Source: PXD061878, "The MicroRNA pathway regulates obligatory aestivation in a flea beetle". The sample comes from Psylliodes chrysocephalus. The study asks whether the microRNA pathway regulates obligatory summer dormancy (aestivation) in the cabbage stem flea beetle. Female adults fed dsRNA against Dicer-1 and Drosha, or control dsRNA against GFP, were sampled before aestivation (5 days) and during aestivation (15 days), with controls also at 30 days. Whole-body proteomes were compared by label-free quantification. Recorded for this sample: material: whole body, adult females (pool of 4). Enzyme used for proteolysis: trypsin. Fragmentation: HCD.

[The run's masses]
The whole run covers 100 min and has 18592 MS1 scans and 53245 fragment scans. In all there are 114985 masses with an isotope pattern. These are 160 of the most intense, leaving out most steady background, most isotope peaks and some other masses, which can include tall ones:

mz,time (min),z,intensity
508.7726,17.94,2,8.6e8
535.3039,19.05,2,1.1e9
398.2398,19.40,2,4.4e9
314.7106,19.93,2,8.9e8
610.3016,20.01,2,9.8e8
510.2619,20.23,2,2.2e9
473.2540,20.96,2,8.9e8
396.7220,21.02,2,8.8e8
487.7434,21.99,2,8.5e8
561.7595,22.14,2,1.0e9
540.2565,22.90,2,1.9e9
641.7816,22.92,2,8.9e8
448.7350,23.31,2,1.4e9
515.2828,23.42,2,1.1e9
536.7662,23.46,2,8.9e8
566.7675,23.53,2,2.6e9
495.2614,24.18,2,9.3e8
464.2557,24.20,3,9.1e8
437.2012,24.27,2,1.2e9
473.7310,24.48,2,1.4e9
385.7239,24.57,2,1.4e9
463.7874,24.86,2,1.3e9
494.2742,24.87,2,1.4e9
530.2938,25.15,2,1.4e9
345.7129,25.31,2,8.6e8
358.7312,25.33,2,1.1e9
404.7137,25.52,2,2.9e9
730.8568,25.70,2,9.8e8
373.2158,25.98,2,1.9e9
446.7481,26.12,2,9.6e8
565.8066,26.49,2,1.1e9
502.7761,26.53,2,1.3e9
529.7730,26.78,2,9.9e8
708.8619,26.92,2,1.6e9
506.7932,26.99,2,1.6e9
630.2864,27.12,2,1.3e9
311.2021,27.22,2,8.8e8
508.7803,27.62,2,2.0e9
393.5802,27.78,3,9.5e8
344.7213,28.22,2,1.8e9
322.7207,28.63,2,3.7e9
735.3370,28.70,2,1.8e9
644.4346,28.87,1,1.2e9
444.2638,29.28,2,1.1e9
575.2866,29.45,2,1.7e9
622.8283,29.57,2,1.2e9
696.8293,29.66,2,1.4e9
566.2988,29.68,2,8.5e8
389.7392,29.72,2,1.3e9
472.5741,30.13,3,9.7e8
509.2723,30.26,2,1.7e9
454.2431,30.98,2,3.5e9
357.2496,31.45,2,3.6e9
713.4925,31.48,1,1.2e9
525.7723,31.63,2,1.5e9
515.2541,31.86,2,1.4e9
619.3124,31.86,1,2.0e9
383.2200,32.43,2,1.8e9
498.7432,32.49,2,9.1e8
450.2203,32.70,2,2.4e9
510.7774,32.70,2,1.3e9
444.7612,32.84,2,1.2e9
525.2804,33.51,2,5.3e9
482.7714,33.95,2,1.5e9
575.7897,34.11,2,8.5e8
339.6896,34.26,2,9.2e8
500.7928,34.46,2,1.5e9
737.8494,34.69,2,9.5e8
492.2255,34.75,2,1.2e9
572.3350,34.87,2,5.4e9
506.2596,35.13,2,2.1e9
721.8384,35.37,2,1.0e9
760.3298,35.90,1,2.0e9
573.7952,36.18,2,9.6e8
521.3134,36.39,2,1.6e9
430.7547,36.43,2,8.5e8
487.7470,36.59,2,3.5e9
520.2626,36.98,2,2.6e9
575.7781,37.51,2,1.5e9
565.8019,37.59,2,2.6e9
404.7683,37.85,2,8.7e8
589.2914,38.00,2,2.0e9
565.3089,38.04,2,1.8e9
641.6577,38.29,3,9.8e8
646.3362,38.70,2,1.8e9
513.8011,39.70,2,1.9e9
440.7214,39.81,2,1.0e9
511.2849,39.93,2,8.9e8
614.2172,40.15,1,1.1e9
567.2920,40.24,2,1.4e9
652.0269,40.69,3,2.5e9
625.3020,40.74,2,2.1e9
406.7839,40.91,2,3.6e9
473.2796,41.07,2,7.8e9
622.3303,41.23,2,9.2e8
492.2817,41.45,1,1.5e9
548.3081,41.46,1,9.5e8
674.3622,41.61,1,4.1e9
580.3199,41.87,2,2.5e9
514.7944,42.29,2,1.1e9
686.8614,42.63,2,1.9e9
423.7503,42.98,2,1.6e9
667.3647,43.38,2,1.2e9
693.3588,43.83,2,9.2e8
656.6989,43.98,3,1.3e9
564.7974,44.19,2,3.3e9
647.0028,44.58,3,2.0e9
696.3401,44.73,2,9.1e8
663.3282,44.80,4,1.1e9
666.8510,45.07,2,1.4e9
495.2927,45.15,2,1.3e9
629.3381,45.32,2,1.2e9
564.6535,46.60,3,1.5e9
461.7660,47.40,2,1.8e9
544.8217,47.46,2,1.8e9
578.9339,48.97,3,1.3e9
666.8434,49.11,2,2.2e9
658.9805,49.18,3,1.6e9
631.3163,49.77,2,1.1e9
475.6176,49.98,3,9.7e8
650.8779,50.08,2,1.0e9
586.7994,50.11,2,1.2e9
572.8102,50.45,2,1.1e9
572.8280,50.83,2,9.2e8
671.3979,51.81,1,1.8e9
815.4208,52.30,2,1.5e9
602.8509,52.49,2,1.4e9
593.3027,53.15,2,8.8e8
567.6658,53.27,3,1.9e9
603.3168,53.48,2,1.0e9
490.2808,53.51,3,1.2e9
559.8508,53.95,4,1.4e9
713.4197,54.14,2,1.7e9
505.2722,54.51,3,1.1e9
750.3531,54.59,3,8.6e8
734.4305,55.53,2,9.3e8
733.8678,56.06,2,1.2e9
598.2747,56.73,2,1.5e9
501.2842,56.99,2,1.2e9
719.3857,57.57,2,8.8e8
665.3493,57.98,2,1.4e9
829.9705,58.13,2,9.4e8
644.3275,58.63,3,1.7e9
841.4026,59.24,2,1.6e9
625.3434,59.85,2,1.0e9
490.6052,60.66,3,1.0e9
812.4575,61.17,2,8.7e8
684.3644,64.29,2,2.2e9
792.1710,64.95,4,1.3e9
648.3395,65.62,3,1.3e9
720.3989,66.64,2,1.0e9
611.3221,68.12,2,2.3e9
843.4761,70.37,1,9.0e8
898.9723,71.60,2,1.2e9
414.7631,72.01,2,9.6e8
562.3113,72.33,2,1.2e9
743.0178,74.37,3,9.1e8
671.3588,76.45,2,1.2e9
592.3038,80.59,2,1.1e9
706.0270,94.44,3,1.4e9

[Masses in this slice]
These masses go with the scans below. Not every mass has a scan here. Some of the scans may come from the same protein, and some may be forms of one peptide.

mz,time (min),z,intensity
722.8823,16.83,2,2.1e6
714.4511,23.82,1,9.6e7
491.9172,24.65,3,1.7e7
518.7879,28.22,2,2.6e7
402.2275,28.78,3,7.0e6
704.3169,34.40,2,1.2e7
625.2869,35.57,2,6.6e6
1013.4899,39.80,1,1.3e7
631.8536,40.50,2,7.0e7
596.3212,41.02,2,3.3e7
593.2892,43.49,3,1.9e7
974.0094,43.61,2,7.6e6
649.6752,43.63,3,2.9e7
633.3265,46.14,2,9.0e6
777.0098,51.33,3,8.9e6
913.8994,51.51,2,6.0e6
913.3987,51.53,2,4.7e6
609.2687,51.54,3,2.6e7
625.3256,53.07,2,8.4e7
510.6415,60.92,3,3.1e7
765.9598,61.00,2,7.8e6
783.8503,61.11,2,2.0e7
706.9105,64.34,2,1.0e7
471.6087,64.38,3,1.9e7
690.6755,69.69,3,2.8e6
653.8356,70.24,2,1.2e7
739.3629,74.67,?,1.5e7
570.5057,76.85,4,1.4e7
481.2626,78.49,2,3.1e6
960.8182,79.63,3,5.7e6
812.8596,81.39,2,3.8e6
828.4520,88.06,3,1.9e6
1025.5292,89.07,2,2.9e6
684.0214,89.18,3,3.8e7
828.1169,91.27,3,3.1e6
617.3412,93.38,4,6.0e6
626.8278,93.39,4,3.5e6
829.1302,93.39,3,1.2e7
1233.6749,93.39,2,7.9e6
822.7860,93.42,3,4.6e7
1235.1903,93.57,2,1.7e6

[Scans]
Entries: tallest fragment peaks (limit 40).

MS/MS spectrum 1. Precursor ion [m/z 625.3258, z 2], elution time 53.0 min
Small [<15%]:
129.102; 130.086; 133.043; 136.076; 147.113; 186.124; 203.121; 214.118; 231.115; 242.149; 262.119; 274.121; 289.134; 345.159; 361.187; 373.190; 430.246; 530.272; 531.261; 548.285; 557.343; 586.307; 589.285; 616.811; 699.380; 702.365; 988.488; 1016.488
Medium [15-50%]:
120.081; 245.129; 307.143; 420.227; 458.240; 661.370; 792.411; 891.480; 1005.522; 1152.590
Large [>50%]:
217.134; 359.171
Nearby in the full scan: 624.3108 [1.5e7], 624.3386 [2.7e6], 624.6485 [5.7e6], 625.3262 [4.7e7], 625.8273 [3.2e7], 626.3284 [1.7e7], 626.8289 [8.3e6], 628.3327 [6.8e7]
What it could be:
* PFNVMLQLC[Carbamidomethyl]K, probability 99%
Peaks accounted for: imm F (120.08); y1-18 (129.10); y1-17 (130.09); imm C(cam) (133.04); y1 (147.11); int(NV-28) (186.12); int(VM-28) (203.12); int(NV) (214.12); a2 (217.13); int(VM) (231.12); int(LQ) (242.15); b2 (245.13); int(FN) (262.12); int(LC[Carbamidomethyl]) (274.12); y2-18 (289.13); y2 (307.14); int(NVM) (345.16); b3 (359.17); int(FNV) (361.19); int(MLQ) (373.19); y3 (420.23); a4 (430.25); b4 (458.24); y4-18 (530.27); y4-17 (531.26); y4 (548.29); b5 (589.29); p-17^2 (616.81); y5 (661.37); b6 (702.37); y6 (792.41); y7 (891.48); y8-17 (988.49); y8 (1005.52); y9 (1152.59)

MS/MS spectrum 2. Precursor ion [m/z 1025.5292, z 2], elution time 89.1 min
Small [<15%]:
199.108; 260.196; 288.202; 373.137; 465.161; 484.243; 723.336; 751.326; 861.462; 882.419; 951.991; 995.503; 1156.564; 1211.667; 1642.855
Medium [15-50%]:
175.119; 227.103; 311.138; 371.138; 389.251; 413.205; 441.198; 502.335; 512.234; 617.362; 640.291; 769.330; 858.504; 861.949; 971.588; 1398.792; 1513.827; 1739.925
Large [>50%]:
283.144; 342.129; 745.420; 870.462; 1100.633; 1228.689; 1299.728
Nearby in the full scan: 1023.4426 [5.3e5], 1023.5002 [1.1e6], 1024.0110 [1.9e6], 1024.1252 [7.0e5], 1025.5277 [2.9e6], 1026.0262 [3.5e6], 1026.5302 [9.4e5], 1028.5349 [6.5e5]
What it could be:
* FYPEDVAQELIQDITLR, probability 99%
Peaks accounted for: y1 (175.12); int(PE-28) (199.11); int(PE) (227.10); a2 (283.14); y2 (288.20); b2 (311.14); int(PED) (342.13); y3 (389.25); int(PEDV) (441.20); y4 (502.34); int(PEDVA) (512.23); y5 (617.36); int(PEDVAQ) (640.29); a6 (723.34); y6 (745.42); b6 (751.33); y7 (858.50); y15-18^2 (861.46); y15-17^2 (861.95); y15^2 (870.46); y16^2 (951.99); y8 (971.59); y9 (1100.63); y10-17 (1211.67); y10 (1228.69); y11 (1299.73); y12 (1398.79); y13 (1513.83); y14 (1642.86); y15 (1739.93)

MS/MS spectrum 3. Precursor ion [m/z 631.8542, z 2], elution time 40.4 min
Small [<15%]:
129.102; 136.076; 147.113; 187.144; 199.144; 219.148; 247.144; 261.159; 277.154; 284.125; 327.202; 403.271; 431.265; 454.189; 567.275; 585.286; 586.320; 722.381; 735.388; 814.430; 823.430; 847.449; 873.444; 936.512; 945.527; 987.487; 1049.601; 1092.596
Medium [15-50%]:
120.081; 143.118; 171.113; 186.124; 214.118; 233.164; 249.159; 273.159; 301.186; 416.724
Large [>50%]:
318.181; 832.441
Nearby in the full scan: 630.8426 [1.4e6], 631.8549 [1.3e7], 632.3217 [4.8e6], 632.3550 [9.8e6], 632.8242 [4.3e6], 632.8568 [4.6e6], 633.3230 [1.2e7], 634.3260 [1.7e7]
What it could be:
* AVFLPGESTITK, probability 90%
Peaks accounted for: imm F (120.08); y1-18 (129.10); a2 (143.12); y1 (147.11); b2 (171.11); int(VF-28) (219.15); int(FL-28) (233.16); int(VF) (247.14); int(FL) (261.16); int(PGE) (284.13); b3 (318.18); a4 (403.27); y8^2 (416.72); b4 (431.27); int(PGESTI) (585.29); y7 (735.39); y8-18 (814.43); y8 (832.44); y9 (945.53); y10 (1092.60)

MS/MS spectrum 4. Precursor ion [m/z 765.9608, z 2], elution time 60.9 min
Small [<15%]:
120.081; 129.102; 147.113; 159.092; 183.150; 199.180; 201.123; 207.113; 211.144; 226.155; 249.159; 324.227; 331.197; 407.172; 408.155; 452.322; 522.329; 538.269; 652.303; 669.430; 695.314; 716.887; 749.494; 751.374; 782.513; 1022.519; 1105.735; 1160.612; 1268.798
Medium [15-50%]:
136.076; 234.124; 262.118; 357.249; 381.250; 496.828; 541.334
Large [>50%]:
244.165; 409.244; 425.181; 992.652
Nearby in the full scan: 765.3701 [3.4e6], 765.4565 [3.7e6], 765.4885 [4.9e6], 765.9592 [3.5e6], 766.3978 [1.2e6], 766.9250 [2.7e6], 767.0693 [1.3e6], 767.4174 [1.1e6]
What it could be:
* NFYLPLLKPLSPK with an M+1 precursor, probability 99%
Peaks accounted for: imm F (120.08); y1-18 (129.10); imm Y (136.08); y1 (147.11); int(LP-28) (183.15); int(LS) (201.12); int(LP) (211.14); y2-18 (226.16); a2 (234.12); y2 (244.17); b2 (262.12); int(LPL) (324.23); y3 (331.20); b3-18 (407.17); b3-17 (408.16); b3 (425.18); int(PLLK) (452.32); y9^2 (496.83); b4 (538.27); y5 (541.33); y6 (669.43); y7 (782.51); y9 (992.65); y10 (1105.74); y11 (1268.80)

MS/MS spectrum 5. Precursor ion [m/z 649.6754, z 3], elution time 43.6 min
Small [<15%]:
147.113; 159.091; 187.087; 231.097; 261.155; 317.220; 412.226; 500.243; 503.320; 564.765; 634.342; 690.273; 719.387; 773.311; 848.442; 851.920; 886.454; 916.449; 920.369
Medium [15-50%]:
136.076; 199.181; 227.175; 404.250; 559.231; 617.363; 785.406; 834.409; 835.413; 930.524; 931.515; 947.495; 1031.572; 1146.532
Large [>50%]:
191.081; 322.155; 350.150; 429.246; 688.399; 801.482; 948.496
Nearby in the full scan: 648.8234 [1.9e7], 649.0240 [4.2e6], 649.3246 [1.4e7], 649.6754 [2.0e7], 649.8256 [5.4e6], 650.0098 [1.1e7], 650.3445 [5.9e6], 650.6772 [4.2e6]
What it could be:
* IIKDEGEMTEIANVSGLK, probability 99%
Peaks accounted for: y1 (147.11); a2 (199.18); b2 (227.18); int(TE) (231.10); y3 (317.22); y4 (404.25); b9-18^2 (500.24); y5 (503.32); b10-18^2 (564.77); y6 (617.36); y7 (688.40); b7 (785.41); y8 (801.48); b16-18^2 (835.41); y16-18^2 (851.92); b8 (916.45); y9 (930.52); y10 (1031.57); b10 (1146.53)

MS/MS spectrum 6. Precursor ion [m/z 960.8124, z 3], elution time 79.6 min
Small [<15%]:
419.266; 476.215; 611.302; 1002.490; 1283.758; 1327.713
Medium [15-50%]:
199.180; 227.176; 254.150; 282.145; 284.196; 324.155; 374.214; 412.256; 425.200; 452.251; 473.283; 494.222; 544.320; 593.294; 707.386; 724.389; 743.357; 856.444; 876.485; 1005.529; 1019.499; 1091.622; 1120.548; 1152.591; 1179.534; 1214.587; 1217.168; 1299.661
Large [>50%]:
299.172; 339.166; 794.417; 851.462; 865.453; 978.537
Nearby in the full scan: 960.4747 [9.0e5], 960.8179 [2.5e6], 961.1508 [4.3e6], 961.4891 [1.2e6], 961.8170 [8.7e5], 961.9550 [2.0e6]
What it could be:
* NAILSDEIYC[Carbamidomethyl]PPETSVLLASYAVQAR, probability 90%
Peaks accounted for: int(IL-28) (199.18); int(IL) (227.18); b3-17 (282.15); b3 (299.17); int(PPE) (324.16); y3 (374.21); b4 (412.26); int(PPET) (425.20); y4 (473.28); y5 (544.32); int(PPETSV) (611.30); y6 (707.39); b7 (743.36); y7 (794.42); y16^2 (851.46); b8 (856.44); y8 (865.45); y9 (978.54); b9 (1019.50); y10 (1091.62); b10 (1179.53)

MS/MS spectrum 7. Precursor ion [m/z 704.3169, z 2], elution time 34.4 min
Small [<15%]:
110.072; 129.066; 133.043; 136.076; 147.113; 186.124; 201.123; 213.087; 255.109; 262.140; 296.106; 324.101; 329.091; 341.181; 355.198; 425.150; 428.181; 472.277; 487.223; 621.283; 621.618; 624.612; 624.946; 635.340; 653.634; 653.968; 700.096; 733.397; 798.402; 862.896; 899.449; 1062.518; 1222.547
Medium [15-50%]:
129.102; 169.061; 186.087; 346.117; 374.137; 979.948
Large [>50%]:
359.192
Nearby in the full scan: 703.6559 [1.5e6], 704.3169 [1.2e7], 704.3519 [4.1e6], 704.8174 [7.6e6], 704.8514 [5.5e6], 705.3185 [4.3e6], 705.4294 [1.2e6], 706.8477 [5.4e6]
What it could be:
* GQC[Carbamidomethyl]YTYYIPDK, probability 99%
Peaks accounted for: y1-18 (129.10); imm C(cam) (133.04); imm Y (136.08); y1 (147.11); b2-17 (169.06); b2 (186.09); int(PD) (213.09); y2 (262.14); int(C[Carbamidomethyl]Y-28) (296.11); int(C[Carbamidomethyl]Y) (324.10); b3-17 (329.09); y3-18 (341.18); b3 (346.12); y3 (359.19); int(C[Carbamidomethyl]YT) (425.15); int(YTY) (428.18); y4 (472.28); y5 (635.34); y6 (798.40); y7 (899.45); y8 (1062.52); y9 (1222.55)

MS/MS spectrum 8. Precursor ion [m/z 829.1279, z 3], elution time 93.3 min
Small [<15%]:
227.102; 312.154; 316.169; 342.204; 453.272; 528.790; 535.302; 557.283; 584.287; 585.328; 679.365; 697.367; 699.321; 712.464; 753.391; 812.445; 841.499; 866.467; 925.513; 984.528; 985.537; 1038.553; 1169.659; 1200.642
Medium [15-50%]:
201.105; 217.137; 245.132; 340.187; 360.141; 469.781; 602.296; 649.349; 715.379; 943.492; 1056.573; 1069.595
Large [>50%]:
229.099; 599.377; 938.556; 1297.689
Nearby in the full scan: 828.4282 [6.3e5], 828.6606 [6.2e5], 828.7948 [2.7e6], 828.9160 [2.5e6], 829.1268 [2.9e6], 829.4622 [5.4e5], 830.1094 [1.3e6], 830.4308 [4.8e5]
What it could be:
* IMAAGSAIIDLLPM[Oxidation]MPEIPEIIK with an M+3 precursor, probability 75%
* IMAAGSAIIDLLP[Oxidation]MMPEIPEIIK with an M+3 precursor, probability 10%
The doubt is over which residue is modified.
Fragments explained for the leading candidate: int(MP-28) (201.11); a2 (217.14); int(PE) (227.10); int(MP) (229.10); b2 (245.13); b3 (316.17); int(PEI) (340.19); int(IID) (342.20); int(IPEI) (453.27); y8^2 (469.78); y9^2 (535.30); b7-18 (584.29); y5 (599.38); b7 (602.30); int(PEIPEI) (679.37); b8-18 (697.37); y6 (712.46); b8 (715.38); y7 (841.50); y8 (938.56); b10 (943.49); b11 (1056.57); y9 (1069.60); b12 (1169.66)

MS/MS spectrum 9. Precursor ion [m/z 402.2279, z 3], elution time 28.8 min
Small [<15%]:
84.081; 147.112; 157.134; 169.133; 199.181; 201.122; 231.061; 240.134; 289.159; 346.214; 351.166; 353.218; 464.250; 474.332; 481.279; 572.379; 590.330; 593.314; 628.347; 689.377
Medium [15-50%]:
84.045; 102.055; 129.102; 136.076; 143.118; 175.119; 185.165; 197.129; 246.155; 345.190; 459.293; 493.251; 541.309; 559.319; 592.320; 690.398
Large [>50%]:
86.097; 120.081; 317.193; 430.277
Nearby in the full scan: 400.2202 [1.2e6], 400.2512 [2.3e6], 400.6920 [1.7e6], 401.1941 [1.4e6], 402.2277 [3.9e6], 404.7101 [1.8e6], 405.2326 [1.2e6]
What it could be:
* EKLQFEIAAR, probability 99%
Peaks accounted for: imm E-18 (84.05); imm K-17 (84.08); imm L/I (86.10); a1 (102.06); imm F (120.08); y1 (175.12); b2-18 (240.13); y2 (246.16); y3 (317.19); b3-18 (353.22); y4 (430.28); b4-18 (481.28); y5-18 (541.31); y5 (559.32); b5-18 (628.35)

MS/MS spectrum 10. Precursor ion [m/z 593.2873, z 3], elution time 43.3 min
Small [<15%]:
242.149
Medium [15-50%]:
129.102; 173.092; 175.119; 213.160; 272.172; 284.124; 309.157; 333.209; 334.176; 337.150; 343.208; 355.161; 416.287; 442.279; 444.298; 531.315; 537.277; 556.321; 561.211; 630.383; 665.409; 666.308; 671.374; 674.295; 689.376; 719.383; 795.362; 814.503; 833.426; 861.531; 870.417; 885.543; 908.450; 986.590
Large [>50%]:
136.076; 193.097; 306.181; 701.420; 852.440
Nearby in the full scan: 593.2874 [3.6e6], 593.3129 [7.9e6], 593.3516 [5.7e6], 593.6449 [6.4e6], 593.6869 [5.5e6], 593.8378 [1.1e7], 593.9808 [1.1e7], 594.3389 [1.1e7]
What it could be:
* MEHYIPVLEEYQAR, probability 90%
Peaks accounted for: imm Y (136.08); y1 (175.12); y4 (537.28); b4 (561.21); b5 (674.30); y6 (795.36); b7 (870.42); y7 (908.45)
Probable co-eluting peptide: EATAIAVDVGLK, 2+, precursor 593.84. Ions: y4 (416.29); y5 (531.32); y6 (630.38); y7 (701.42); y8 (814.50); y9 (885.54); y10 (986.59)

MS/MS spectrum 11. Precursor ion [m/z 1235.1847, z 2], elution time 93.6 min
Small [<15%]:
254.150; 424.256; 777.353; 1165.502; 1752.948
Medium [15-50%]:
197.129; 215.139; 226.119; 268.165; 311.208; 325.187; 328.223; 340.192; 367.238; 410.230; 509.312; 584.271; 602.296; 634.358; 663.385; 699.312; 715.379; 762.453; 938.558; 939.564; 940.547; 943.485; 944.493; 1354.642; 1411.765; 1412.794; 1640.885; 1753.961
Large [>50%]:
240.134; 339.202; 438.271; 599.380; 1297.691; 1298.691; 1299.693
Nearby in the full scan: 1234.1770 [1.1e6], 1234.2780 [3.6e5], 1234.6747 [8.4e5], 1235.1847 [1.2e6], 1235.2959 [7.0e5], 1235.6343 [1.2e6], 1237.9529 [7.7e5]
What it could be:
* IMAAGSAIIDLLPMMPEIPEIIK with an M+3 precursor, probability 85%
* other, probability 15%
Peaks accounted for: y5 (599.38); b7 (602.30); b8 (715.38); y8 (938.56); y8 13C (939.56); b10 (943.49); b10 13C (944.49); y11 (1297.69); y11 13C (1298.69); y11 13C2 (1299.69)

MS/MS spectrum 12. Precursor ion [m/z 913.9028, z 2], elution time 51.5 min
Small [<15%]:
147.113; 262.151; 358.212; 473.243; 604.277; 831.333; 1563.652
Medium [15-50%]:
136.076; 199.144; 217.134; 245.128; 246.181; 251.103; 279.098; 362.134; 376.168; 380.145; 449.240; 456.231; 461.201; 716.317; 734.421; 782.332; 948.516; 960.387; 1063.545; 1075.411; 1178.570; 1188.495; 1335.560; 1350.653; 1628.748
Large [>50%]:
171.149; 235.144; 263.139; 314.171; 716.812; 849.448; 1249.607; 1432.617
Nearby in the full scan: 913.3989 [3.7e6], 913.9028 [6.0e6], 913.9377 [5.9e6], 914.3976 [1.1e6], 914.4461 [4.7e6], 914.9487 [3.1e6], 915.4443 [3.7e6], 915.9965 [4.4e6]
What it could be:
* YVMPFLDEDMEGHSR with an M+1 precursor, probability 99%
Peaks accounted for: imm Y (136.08); a2 (235.14); b2-18 (245.13); y2 (262.15); b2 (263.14); int(PFL) (358.21); b3-18 (376.17); y4 (456.23); int(PFLD) (473.24); y6 (716.32); y12^2 (716.81); y13^2 (782.33); y8 (960.39); y9 (1075.41); y10 (1188.50); y11 (1335.56); y12 (1432.62); y13 (1563.65)

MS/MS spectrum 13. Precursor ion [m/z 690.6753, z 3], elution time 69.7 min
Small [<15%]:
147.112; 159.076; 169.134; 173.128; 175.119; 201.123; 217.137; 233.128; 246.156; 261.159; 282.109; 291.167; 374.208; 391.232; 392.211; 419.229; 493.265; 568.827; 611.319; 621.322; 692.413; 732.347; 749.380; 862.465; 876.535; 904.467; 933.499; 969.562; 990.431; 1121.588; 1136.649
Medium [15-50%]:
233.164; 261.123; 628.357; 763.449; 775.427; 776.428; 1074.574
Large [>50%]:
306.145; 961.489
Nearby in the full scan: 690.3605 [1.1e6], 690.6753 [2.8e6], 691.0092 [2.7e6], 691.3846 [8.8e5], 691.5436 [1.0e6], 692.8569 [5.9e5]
What it could be:
* VTTMDAELEFAIQQTTSGK, probability 99%
Peaks accounted for: y1 (147.11); a2 (173.13); b2 (201.12); y3 (291.17); y4-18 (374.21); y4 (392.21); y5 (493.27); y6 (621.32); y7-17 (732.35); y7 (749.38); y8 (862.47); y9 (933.50); b9 (990.43)
Probable co-eluting peptide: SAFIGEFPWVAR, 2+, precursor 690.36. Ions: b2 (159.08); y1 (175.12); y2 (246.16); b3 (306.15); b4 (419.23); y5 (628.36); y6 (775.43); y7 (904.47); y8 (961.49); y9 (1074.57)

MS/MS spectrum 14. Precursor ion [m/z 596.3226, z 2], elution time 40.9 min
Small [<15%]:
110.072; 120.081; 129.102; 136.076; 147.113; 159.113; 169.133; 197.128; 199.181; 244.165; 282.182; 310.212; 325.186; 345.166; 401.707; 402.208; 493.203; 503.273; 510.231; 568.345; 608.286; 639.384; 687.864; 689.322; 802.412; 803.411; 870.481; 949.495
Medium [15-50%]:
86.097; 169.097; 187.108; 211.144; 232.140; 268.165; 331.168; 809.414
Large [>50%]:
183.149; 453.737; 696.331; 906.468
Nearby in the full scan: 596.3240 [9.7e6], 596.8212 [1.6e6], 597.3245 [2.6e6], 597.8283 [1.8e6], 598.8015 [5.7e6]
What it could be:
* VSVPIVSYDGR, probability 99%
Peaks accounted for: imm L/I (86.10); imm Y (136.08); a2 (159.11); b2-18 (169.10); int(VP-28) (169.13); int(PI-28) (183.15); b2 (187.11); int(VP) (197.13); int(PI) (211.14); y2 (232.14); b3-18 (268.17); int(VPI) (310.21); y8^2 (453.74); y4-17 (493.20); y9^2 (503.27); y4 (510.23); y6 (696.33); y7 (809.41); y8 (906.47)

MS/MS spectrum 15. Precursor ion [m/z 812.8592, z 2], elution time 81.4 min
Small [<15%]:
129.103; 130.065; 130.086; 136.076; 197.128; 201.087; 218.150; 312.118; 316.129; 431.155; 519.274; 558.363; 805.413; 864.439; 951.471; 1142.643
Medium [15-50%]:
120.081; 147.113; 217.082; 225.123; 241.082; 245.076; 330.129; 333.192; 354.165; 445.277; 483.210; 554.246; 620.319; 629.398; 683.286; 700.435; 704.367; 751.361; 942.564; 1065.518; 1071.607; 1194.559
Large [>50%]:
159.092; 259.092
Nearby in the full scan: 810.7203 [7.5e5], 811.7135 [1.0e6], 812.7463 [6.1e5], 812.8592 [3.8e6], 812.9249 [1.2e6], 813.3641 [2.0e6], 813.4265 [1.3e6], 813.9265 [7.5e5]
What it could be:
* DEWENSIMTWWK, probability 99%
Peaks accounted for: y1-18 (129.10); y1-17 (130.09); y1 (147.11); imm W (159.09); a2 (217.08); b2 (245.08); y2 (333.19); b3 (431.16); y3 (519.27); y4 (620.32); y5 (751.36); y6 (864.44); y7 (951.47); y8 (1065.52); y9 (1194.56)

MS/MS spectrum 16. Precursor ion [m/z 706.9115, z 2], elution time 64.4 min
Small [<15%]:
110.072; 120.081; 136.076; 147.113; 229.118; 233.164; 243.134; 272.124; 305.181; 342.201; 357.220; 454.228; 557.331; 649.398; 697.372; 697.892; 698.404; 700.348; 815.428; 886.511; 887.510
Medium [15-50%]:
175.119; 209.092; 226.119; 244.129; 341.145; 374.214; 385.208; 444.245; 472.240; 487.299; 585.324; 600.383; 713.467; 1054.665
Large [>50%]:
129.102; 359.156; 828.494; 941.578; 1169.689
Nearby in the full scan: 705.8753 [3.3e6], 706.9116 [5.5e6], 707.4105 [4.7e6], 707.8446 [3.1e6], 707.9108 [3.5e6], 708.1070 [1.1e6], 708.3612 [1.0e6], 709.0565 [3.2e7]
What it could be:
* DKDIIDIIIAQR, probability 99%
Peaks accounted for: y1 (175.12); b2-18 (226.12); int(DI) (229.12); b2 (244.13); b3-18 (341.15); int(DII) (342.20); b3 (359.16); y3 (374.21); a4 (444.25); b4-18 (454.23); b4 (472.24); y4 (487.30); a5 (557.33); b5 (585.32); y5 (600.38); y11^2 (649.40); b6 (700.35); y6 (713.47); y7 (828.49); y8 (941.58); y9 (1054.67); y10 (1169.69)

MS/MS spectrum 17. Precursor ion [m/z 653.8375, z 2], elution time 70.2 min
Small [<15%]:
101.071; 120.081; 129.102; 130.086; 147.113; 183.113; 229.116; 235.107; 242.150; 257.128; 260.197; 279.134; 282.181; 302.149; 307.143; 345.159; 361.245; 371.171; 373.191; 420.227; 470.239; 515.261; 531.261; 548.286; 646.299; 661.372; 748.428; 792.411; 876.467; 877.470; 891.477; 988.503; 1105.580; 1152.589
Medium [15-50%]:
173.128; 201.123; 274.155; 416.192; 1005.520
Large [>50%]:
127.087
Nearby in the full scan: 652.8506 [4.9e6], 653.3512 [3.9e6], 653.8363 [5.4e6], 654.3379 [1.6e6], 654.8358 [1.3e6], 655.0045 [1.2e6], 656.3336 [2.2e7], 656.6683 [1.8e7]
Relative to scan 1, this peptide measures about 57.02 Da heavier. Recurring here: that scan's y2, y3, y4, y5, y6, y7, y8 and y9. Shifted by that mass: scan 1's b2 to 302.15, b3 to 416.19, b4 to 515.26, b5 to 646.30.
What it could be:
* [Carbamidomethyl]-PFNVMLQLC[Carbamidomethyl]K, probability 80%
* other, probability 20%
Peaks accounted for: imm Q (101.07); imm F (120.08); a1 (127.09); y1-18 (129.10); y1-17 (130.09); y1 (147.11); int(LQ) (242.15); a2 (274.16); b2 (302.15); y2 (307.14); int(NVM) (345.16); int(MLQ) (373.19); b3 (416.19); y3 (420.23); b4 (515.26); y4-17 (531.26); y4 (548.29); b5 (646.30); y5 (661.37); y6 (792.41); y7 (891.48); y8-17 (988.50); y8 (1005.52); y9 (1152.59)

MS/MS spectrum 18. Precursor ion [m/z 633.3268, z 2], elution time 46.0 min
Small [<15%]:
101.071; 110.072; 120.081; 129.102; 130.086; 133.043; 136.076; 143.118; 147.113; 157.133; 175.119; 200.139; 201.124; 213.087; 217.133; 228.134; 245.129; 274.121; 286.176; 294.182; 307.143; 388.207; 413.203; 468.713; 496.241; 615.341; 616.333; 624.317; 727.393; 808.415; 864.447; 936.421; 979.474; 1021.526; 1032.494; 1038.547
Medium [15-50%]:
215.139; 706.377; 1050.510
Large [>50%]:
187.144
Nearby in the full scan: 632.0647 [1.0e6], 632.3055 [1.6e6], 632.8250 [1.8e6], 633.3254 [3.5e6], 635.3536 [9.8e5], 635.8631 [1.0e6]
What it could be:
* TLADGTPLSDFK with an M+1 precursor, probability 90%
Peaks accounted for: imm F (120.08); y1-18 (129.10); y1-17 (130.09); y1 (147.11); a2 (187.14); int(LS) (201.12); b2 (215.14); b3 (286.18); y2 (294.18); int(PLSD) (413.20); y4 (496.24); p-17^2 (624.32); y6 (706.38); y8 (864.45); y9 (979.47); y10-18 (1032.49); y10 (1050.51)

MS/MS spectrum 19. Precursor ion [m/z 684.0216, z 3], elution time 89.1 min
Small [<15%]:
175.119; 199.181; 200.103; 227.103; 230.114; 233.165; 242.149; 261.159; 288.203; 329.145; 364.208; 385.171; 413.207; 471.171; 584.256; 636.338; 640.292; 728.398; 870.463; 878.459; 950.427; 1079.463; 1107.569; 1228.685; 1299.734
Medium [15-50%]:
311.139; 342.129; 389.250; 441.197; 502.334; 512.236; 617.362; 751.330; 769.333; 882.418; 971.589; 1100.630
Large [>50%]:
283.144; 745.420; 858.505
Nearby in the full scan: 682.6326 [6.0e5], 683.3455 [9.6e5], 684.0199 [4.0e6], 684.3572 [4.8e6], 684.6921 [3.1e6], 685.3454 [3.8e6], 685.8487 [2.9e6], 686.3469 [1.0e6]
Same neutral mass as scan 2, in a different charge state and at about the same time. Shared peaks include scan 2's y5, y6, y7, y8, y9, y10, y11 and y15^2.
What it could be:
* FYPEDVAQELIQDITLR, probability 99%
Peaks accounted for: y1 (175.12); int(AQ) (200.10); int(PE) (227.10); int(IQ) (242.15); a2 (283.14); y2 (288.20); b2 (311.14); int(AQE) (329.15); int(PED) (342.13); y6-18^2 (364.21); y3 (389.25); int(PEDV) (441.20); y4 (502.33); int(PEDVA) (512.24); y5 (617.36); int(PEDVAQ) (640.29); y6-17 (728.40); y6 (745.42); b6 (751.33); y7 (858.51); y15^2 (870.46); b8 (950.43); y8 (971.59); b9 (1079.46); y9 (1100.63); y10 (1228.69); y11 (1299.73)

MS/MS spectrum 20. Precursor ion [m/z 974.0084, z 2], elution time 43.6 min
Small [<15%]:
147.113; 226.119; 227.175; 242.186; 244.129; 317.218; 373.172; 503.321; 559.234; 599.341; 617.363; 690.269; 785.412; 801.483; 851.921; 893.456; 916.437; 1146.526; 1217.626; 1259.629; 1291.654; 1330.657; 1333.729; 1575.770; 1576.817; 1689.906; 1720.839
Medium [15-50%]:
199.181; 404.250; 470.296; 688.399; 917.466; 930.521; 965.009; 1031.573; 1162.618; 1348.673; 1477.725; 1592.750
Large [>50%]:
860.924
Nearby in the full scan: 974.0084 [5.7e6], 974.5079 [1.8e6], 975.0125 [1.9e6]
The same neutral mass as scan 5, in a different charge state and at about the same time. The peaks in common include scan 5's y3, y4, y5, y6, y7, y8, y9 and y10.
What it could be:
* IIKDEGEMTEIANVSGLK, probability 99%
Peaks accounted for: y1 (147.11); a2 (199.18); b2 (227.18); y2-18 (242.19); int(KD) (244.13); y3 (317.22); int(KDE) (373.17); y4 (404.25); b4 (470.30); y5 (503.32); b5 (599.34); y6 (617.36); y7 (688.40); b7 (785.41); y8 (801.48); y16-18^2 (851.92); y16^2 (860.92); b8 (916.44); y17^2 (917.47); y9 (930.52); p-18^2 (965.01); y10 (1031.57); b10 (1146.53); y11 (1162.62); b11 (1259.63); y12 (1291.65); b12 (1330.66); y13 (1348.67); y14 (1477.73); y15 (1592.75); y16 (1720.84)

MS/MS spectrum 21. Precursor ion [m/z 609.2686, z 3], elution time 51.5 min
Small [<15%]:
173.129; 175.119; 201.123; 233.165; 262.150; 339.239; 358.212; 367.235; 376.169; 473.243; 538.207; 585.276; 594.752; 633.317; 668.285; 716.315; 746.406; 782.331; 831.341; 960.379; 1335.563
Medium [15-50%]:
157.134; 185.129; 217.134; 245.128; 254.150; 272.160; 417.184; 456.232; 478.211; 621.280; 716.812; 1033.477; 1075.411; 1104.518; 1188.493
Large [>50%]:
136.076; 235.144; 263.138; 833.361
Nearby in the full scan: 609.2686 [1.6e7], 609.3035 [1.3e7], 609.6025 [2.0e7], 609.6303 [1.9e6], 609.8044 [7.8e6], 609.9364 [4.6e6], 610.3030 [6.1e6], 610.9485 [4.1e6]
What it could be:
* YVMPFLDEDMEGHSR, probability 99%
Peaks accounted for: imm Y (136.08); y1 (175.12); a2 (235.14); b2-18 (245.13); y2 (262.15); b2 (263.14); int(PFL) (358.21); b3-18 (376.17); y4 (456.23); int(PFLD) (473.24); y12^3 (478.21); y9^2 (538.21); y5 (585.28); y10^2 (594.75); y11^2 (668.29); y6 (716.32); y12^2 (716.81); y13^2 (782.33); y7 (831.34); y8 (960.38); y9 (1075.41); y10 (1188.49); y11 (1335.56)
Probable co-eluting peptide: IASLPDMWER, 2+, precursor 609.30. Ions: b2 (185.13); b3 (272.16); y4 (621.28); y6 (833.36); y8 (1033.48); y9 (1104.52)

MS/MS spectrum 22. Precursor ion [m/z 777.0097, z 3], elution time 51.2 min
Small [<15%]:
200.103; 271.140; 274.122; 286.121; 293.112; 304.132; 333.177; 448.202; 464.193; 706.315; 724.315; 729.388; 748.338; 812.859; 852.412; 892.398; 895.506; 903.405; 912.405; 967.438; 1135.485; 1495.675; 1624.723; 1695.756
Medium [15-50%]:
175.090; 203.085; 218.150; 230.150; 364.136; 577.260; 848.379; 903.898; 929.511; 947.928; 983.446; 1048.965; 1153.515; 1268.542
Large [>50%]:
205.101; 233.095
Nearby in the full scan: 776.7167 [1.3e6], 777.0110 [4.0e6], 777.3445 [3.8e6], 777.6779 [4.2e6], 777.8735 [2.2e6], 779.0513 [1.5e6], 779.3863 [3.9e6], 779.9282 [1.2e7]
What it could be:
* TMMAAQAENIDWDKFEDDAK, probability 99%
Peaks accounted for: int(MA-28) (175.09); int(AQ) (200.10); int(MA) (203.09); a2 (205.10); y2 (218.15); b2 (233.10); int(AAQ) (271.14); int(MAA) (274.12); y3 (333.18); b3 (364.14); y4 (448.20); y9^2 (577.26); y6 (724.32); y12^2 (748.34); y13^2 (812.86); y14^2 (848.38); y7 (852.41); y15-18^2 (903.41); y15-17^2 (903.90); y15^2 (912.41); y16^2 (947.93); y8 (967.44); y17^2 (983.45); y18^2 (1048.97); y9 (1153.52); y10 (1268.54); y12 (1495.68); y13 (1624.72); y14 (1695.76)

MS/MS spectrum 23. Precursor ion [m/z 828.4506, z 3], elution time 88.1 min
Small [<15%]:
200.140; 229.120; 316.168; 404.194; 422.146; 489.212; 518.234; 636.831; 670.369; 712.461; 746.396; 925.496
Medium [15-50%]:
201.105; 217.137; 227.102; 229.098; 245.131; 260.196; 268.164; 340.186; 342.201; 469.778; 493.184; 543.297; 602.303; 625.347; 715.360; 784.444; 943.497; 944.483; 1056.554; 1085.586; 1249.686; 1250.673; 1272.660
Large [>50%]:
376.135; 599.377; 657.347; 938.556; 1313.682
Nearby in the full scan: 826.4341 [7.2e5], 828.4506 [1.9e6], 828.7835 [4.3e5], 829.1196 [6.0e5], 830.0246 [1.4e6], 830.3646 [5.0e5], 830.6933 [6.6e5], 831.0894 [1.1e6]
What it could be:
* IMAAGSAIIDLLPMM[Oxidation]PEIPEIIK with an M+1 precursor, probability 90%
Peaks accounted for: int(PM-28) (201.11); a2 (217.14); int(PE) (227.10); int(PM) (229.10); int(ID) (229.12); b2 (245.13); y2 (260.20); b3 (316.17); int(PEI) (340.19); int(IID) (342.20); int(PMM[Oxidation]) (376.14); y8^2 (469.78); y9^2 (543.30); y5 (599.38); b7 (602.30); y11-64^2 (625.35); y11^2 (657.35); y6 (712.46); y8 (938.56); b10 (943.50); y9 (1085.59); y11-64 (1249.69); y11 (1313.68)

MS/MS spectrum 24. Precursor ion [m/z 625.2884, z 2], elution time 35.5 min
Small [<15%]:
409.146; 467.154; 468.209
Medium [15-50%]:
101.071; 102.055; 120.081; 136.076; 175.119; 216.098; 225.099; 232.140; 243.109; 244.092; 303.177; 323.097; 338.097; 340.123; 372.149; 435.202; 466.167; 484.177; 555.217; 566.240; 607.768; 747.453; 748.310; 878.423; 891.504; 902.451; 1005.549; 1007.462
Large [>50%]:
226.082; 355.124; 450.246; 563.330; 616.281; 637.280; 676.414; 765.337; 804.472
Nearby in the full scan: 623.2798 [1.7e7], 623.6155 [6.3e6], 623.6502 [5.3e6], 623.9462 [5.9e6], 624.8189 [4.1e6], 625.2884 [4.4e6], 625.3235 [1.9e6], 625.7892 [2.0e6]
What it could be:
* QNELQAMMER, probability 99%
Peaks accounted for: a1 (101.07); imm E (102.06); y1 (175.12); b2-18 (225.10); b2-17 (226.08); b2 (243.11); b3-17 (355.12); b3 (372.15); y3 (435.20); b4-17 (468.21); y4 (566.24); p-18^2 (616.28); y5 (637.28); y6-17 (748.31); y6 (765.34); y7 (878.42); y8 (1007.46)
Probable co-eluting peptide: ENNSGAILFAGR, 2+, precursor 624.82. Ions: y2 (232.14); b2 (244.09); y3 (303.18); y4 (450.25); y5 (563.33); y6 (676.41); y7 (747.45); y8 (804.47); y9 (891.50); y10 (1005.55)

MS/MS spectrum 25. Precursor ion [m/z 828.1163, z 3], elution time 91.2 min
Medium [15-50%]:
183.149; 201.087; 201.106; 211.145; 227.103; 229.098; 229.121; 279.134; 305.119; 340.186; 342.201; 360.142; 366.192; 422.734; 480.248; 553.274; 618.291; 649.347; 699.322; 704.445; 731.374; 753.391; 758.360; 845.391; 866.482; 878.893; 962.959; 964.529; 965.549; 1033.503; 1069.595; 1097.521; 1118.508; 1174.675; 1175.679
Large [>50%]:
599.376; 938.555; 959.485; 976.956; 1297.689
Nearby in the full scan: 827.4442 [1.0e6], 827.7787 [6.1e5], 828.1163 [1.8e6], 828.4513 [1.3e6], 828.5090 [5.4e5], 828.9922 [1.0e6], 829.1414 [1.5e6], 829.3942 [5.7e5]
What it could be:
* IM[Oxidation]AAGSAIIDLLPMMPEIPEIIK, probability 90%
Peaks accounted for: int(PEI) (340.19); int(IID) (342.20); int(PMM) (360.14); y5 (599.38); b7 (618.29); y11^2 (649.35); int(PMMPEI) (699.32); b8 (731.37); y8 (938.56); b10 (959.49); y9 (1069.60); y11 (1297.69)

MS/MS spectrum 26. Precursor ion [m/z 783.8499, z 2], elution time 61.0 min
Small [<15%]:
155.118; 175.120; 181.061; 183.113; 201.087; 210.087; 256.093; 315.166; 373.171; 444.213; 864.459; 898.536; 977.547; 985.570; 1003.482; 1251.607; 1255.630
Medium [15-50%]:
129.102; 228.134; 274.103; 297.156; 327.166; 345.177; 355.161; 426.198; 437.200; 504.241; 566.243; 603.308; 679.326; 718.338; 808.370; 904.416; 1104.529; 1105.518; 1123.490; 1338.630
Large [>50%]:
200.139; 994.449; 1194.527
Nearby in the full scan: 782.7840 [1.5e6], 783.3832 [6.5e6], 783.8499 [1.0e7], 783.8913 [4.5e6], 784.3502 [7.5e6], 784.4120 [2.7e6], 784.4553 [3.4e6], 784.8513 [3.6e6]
What it could be:
* ESGVAEWELEMMR, probability 99%
Peaks accounted for: y1 (175.12); int(AE) (201.09); b3-18 (256.09); b3 (274.10); a4 (345.18); b4-18 (355.16); b4 (373.17); b5-18 (426.20); y3 (437.20); b5 (444.21); y4 (566.24); y5 (679.33); y6 (808.37); y7 (994.45); y8 (1123.49); y9 (1194.53)
Probable co-eluting peptide: NISFTVWDVGGQDK, 2+, precursor 783.38. Ions: b2 (228.13); b3 (315.17); y5 (504.24); y6 (603.31); y7 (718.34); y8 (904.42); y9 (1003.48); y10 (1104.53); y11 (1251.61); y12 (1338.63)

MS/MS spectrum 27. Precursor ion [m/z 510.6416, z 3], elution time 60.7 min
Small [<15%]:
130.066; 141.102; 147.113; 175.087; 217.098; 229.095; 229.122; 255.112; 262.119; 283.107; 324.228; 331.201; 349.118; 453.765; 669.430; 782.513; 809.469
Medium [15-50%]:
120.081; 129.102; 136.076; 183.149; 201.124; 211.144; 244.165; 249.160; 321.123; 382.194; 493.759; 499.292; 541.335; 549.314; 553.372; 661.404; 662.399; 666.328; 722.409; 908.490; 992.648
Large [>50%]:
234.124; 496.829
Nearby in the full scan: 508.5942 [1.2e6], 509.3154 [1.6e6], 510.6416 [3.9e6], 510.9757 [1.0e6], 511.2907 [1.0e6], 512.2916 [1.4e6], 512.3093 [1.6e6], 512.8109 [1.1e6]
What it could be:
* NFYLPLLKPLSPK, probability 99%
Peaks accounted for: imm F (120.08); y1-18 (129.10); imm Y (136.08); y1 (147.11); int(LP-28) (183.15); int(LS) (201.12); int(LP) (211.14); a2 (234.12); y2 (244.17); b2 (262.12); int(LPL) (324.23); y3 (331.20); y9^2 (496.83); y5 (541.34); y10^2 (553.37); y6 (669.43); y7 (782.51); y9 (992.65)

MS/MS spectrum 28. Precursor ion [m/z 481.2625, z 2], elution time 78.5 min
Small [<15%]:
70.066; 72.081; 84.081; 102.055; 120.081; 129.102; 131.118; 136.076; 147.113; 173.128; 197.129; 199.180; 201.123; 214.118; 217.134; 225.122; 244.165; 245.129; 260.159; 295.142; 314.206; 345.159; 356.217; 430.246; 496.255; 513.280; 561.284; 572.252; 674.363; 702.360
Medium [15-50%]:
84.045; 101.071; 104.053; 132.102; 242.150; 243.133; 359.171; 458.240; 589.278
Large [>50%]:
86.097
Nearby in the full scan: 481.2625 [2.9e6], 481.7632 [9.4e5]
Relative to scan 1, the neutral mass is about 288.13 Da lighter. Recurring here: scan 1's b2, b3, b4, b5 and b6. Moved by the same mass: scan 1's y3 to 132.10 (y1 here), y4 to 260.16 (y2 here).
What it could be:
* PFNVMLQL, probability 99%
Peaks accounted for: imm P (70.07); imm V (72.08); imm Q-17 (84.05); imm L/I (86.10); imm Q (101.07); imm M (104.05); imm F (120.08); y1 (132.10); int(NV) (214.12); a2 (217.13); y2-18 (242.15); y2-17 (243.13); b2 (245.13); y2 (260.16); int(NVM) (345.16); y3-17 (356.22); b3 (359.17); a4 (430.25); b4 (458.24); a5 (561.28); b5-17 (572.25); b5 (589.28); b6 (702.36)

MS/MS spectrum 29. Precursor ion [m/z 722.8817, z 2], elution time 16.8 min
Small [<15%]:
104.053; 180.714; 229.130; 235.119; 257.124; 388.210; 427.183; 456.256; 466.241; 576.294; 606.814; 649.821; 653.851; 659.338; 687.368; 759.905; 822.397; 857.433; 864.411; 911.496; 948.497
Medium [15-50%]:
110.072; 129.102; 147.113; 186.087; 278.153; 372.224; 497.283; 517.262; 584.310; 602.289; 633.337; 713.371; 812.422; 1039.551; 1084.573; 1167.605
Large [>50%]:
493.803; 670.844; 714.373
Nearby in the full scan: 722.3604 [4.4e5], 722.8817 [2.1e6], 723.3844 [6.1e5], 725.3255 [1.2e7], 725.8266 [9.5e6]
What it could be:
* RKPDSIDVQQMK, probability 99%
Peaks accounted for: imm M (104.05); y1-18 (129.10); y1 (147.11); int(QQ-28) (229.13); int(QQ) (257.12); y2 (278.15); b8^2 (456.26); b4 (497.28); b5 (584.31); y5 (633.34); b11^2 (649.82); p-17^2 (714.37); b7 (812.42); b8 (911.50); y8 (948.50); b9 (1039.55); b10 (1167.61)

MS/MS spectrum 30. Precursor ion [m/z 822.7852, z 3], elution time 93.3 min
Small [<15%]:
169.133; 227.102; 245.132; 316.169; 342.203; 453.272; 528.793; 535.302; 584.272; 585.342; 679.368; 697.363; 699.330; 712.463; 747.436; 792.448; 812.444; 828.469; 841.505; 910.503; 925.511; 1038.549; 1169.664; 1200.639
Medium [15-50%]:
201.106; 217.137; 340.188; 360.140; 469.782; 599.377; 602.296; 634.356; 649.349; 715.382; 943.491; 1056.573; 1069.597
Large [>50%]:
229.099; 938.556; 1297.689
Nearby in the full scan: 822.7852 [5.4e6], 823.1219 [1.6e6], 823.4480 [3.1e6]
Relative to scan 25, this peptide measures about 15.99 Da lighter. Recurring here: that scan's y5, y8, y9, y11 and y11^2. Shifted by that mass: that scan's b7 to 602.30, b8 to 715.38, b10 to 943.49.
What it could be:
* IMAAGSAIIDLLPMMPEIPEIIK, probability 99%
Peaks accounted for: int(PM-28) (201.11); a2 (217.14); int(PE) (227.10); int(PM) (229.10); b2 (245.13); b3 (316.17); int(PEI) (340.19); int(IID) (342.20); int(PMM) (360.14); int(IPEI) (453.27); y8^2 (469.78); y9^2 (535.30); y5 (599.38); b7 (602.30); y11^2 (649.35); int(PEIPEI) (679.37); y6 (712.46); b8 (715.38); b9 (828.47); y7 (841.51); y8 (938.56); b10 (943.49); b11 (1056.57); y9 (1069.60); b12 (1169.66); y10 (1200.64); y11 (1297.69)

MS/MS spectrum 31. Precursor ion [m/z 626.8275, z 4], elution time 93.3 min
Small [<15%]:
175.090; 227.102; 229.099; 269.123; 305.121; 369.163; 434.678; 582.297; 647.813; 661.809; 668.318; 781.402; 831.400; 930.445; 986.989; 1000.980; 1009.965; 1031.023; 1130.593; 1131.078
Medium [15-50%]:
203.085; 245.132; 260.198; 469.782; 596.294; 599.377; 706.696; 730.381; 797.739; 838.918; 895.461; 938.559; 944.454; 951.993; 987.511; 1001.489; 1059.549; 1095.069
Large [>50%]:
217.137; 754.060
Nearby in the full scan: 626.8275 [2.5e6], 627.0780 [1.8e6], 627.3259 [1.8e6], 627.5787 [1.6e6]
What it could be: unidentified

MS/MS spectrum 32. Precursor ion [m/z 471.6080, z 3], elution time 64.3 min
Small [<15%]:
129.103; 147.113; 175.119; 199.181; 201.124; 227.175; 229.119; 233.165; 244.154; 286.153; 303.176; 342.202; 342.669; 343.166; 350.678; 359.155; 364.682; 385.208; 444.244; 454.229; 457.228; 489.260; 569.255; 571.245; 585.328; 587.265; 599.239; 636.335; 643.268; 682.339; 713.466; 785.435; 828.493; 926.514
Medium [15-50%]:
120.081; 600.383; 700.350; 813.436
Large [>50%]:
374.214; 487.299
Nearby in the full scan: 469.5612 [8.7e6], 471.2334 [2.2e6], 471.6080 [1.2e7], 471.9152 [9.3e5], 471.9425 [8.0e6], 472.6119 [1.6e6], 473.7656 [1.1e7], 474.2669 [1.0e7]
The same neutral mass as scan 16, in a different charge state and at about the same time. Recurring here: scan 16's b5, b6, y1, y3, y4, y5, y6 and y7.
What it could be:
* DKDIIDIIIAQR, probability 99%
Peaks accounted for: y1 (175.12); int(II-28) (199.18); int(DI-28) (201.12); int(II) (227.18); int(DI) (229.12); y4^2 (244.15); y2-17 (286.15); y2 (303.18); int(DII) (342.20); b6^2 (350.68); b3 (359.16); y3 (374.21); b4-18 (454.23); int(DIID) (457.23); y4 (487.30); b5 (585.33); y5 (600.38); b6-18 (682.34); b6 (700.35); y6 (713.47); a7 (785.44); b7 (813.44); y7 (828.49); b8 (926.51)

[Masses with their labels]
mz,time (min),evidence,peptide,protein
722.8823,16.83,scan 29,RKPDSIDVQQMK,Moesin/ezrin/radixin homolog 1 (A0A9P0GAJ8)
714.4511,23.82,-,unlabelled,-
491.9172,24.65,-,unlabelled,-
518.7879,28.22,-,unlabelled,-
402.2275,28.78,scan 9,EKLQFEIAAR,Moesin/ezrin/radixin homolog 1 (A0A9P0GAJ8)
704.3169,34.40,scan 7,GQC[Carbamidomethyl]YTYYIPDK,Uncharacterized protein (A0A9P0D3R4)
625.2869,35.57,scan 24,QNELQAMMER,Moesin/ezrin/radixin homolog 1 (A0A9P0GAJ8)
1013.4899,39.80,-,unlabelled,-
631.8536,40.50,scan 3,AVFLPGESTITK,Uncharacterized protein (A0A9P0D3R4)
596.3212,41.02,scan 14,VSVPIVSYDGR,Uncharacterized protein (A0A9P0D3R4)
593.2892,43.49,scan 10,MEHYIPVLEEYQAR,Uncharacterized protein (A0A9P0D3R4)
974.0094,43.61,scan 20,IIKDEGEMTEIANVSGLK,Uncharacterized protein (A0A9P0D3R4)
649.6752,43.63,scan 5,IIKDEGEMTEIANVSGLK,Uncharacterized protein (A0A9P0D3R4)
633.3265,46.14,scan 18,TLADGTPLSDFK with an M+1 precursor,Glucosidase II subunit alpha (A0A9P0GJ09)
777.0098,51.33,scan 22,TMMAAQAENIDWDKFEDDAK,Uncharacterized protein (A0A9P0D3R4)
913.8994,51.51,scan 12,YVMPFLDEDMEGHSR with an M+1 precursor,Uncharacterized protein (A0A9P0D3R4)
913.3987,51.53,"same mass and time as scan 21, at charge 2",YVMPFLDEDMEGHSR,Uncharacterized protein (A0A9P0D3R4)
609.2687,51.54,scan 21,YVMPFLDEDMEGHSR,Uncharacterized protein (A0A9P0D3R4)
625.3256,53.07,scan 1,PFNVMLQLC[Carbamidomethyl]K,Uncharacterized protein (A0A9P0D3R4)
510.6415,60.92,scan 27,NFYLPLLKPLSPK,Uncharacterized protein (A0A9P0D3R4)
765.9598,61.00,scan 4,NFYLPLLKPLSPK with an M+1 precursor,Uncharacterized protein (A0A9P0D3R4)
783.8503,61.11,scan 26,ESGVAEWELEMMR,Uncharacterized protein (A0A9P0D3R4)
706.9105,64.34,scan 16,DKDIIDIIIAQR,Uncharacterized protein (A0A9P0D3R4)
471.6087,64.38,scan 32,DKDIIDIIIAQR,Uncharacterized protein (A0A9P0D3R4)
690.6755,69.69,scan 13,VTTMDAELEFAIQQTTSGK,Moesin/ezrin/radixin homolog 1 (A0A9P0GAJ8)
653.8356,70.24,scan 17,[Carbamidomethyl]-PFNVMLQLC[Carbamidomethyl]K (uncertain),"Uncharacterized protein (A0A9P0D3R4), if the peptide is right"
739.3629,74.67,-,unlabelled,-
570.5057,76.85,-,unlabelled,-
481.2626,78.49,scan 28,PFNVMLQL,Uncharacterized protein (A0A9P0D3R4)
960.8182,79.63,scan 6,NAILSDEIYC[Carbamidomethyl]PPETSVLLASYAVQAR,Moesin/ezrin/radixin homolog 1 (A0A9P0GAJ8)
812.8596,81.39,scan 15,DEWENSIMTWWK,Moesin/ezrin/radixin homolog 1 (A0A9P0GAJ8)
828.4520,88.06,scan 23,IMAAGSAIIDLLPMM[Oxidation]PEIPEIIK with an M+1 precursor,Uncharacterized protein (A0A9P0D3R4)
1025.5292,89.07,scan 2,FYPEDVAQELIQDITLR,Moesin/ezrin/radixin homolog 1 (A0A9P0GAJ8)
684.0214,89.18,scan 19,FYPEDVAQELIQDITLR,Moesin/ezrin/radixin homolog 1 (A0A9P0GAJ8)
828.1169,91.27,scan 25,IM[Oxidation]AAGSAIIDLLPMMPEIPEIIK,Uncharacterized protein (A0A9P0D3R4)
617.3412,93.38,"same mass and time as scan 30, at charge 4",IMAAGSAIIDLLPMMPEIPEIIK,Uncharacterized protein (A0A9P0D3R4)
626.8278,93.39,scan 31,unlabelled,-
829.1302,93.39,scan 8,IMAAGSAIIDLLPM[Oxidation]MPEIPEIIK with an M+3 precursor (site uncertain),Uncharacterized protein (A0A9P0D3R4)
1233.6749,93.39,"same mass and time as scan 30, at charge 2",IMAAGSAIIDLLPMMPEIPEIIK,Uncharacterized protein (A0A9P0D3R4)
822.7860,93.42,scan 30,IMAAGSAIIDLLPMMPEIPEIIK,Uncharacterized protein (A0A9P0D3R4)
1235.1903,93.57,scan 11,IMAAGSAIIDLLPMMPEIPEIIK with an M+3 precursor,Uncharacterized protein (A0A9P0D3R4)

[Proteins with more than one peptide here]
- Scans 1, 3, 4, 5, 7, 8, 10, 11, 12, 14, 16, 20, 21, 22, 23, 25, 26, 27, 28, 30 and 32: 13 peptides of Uncharacterized protein (PSYICH_LOCUS10994, A0A9P0D3R4). These scans cover residues 2-11, 22-34, 51-64, 88-102, 115-125, 141-152, 166-176, 211-223, 242-261, 293-333 and 400-411 of its 648 residues. Scan 17 may belong here too.
- Scans 2, 6, 9, 13, 15, 19, 24 and 29: 7 peptides of Moesin/ezrin/radixin homolog 1 (PSYICH_LOCUS7310, A0A9P0GAJ8). These scans cover residues 11-29, 86-102, 110-135, 168-179, 297-308, 323-332 and 388-397 of its 569 residues.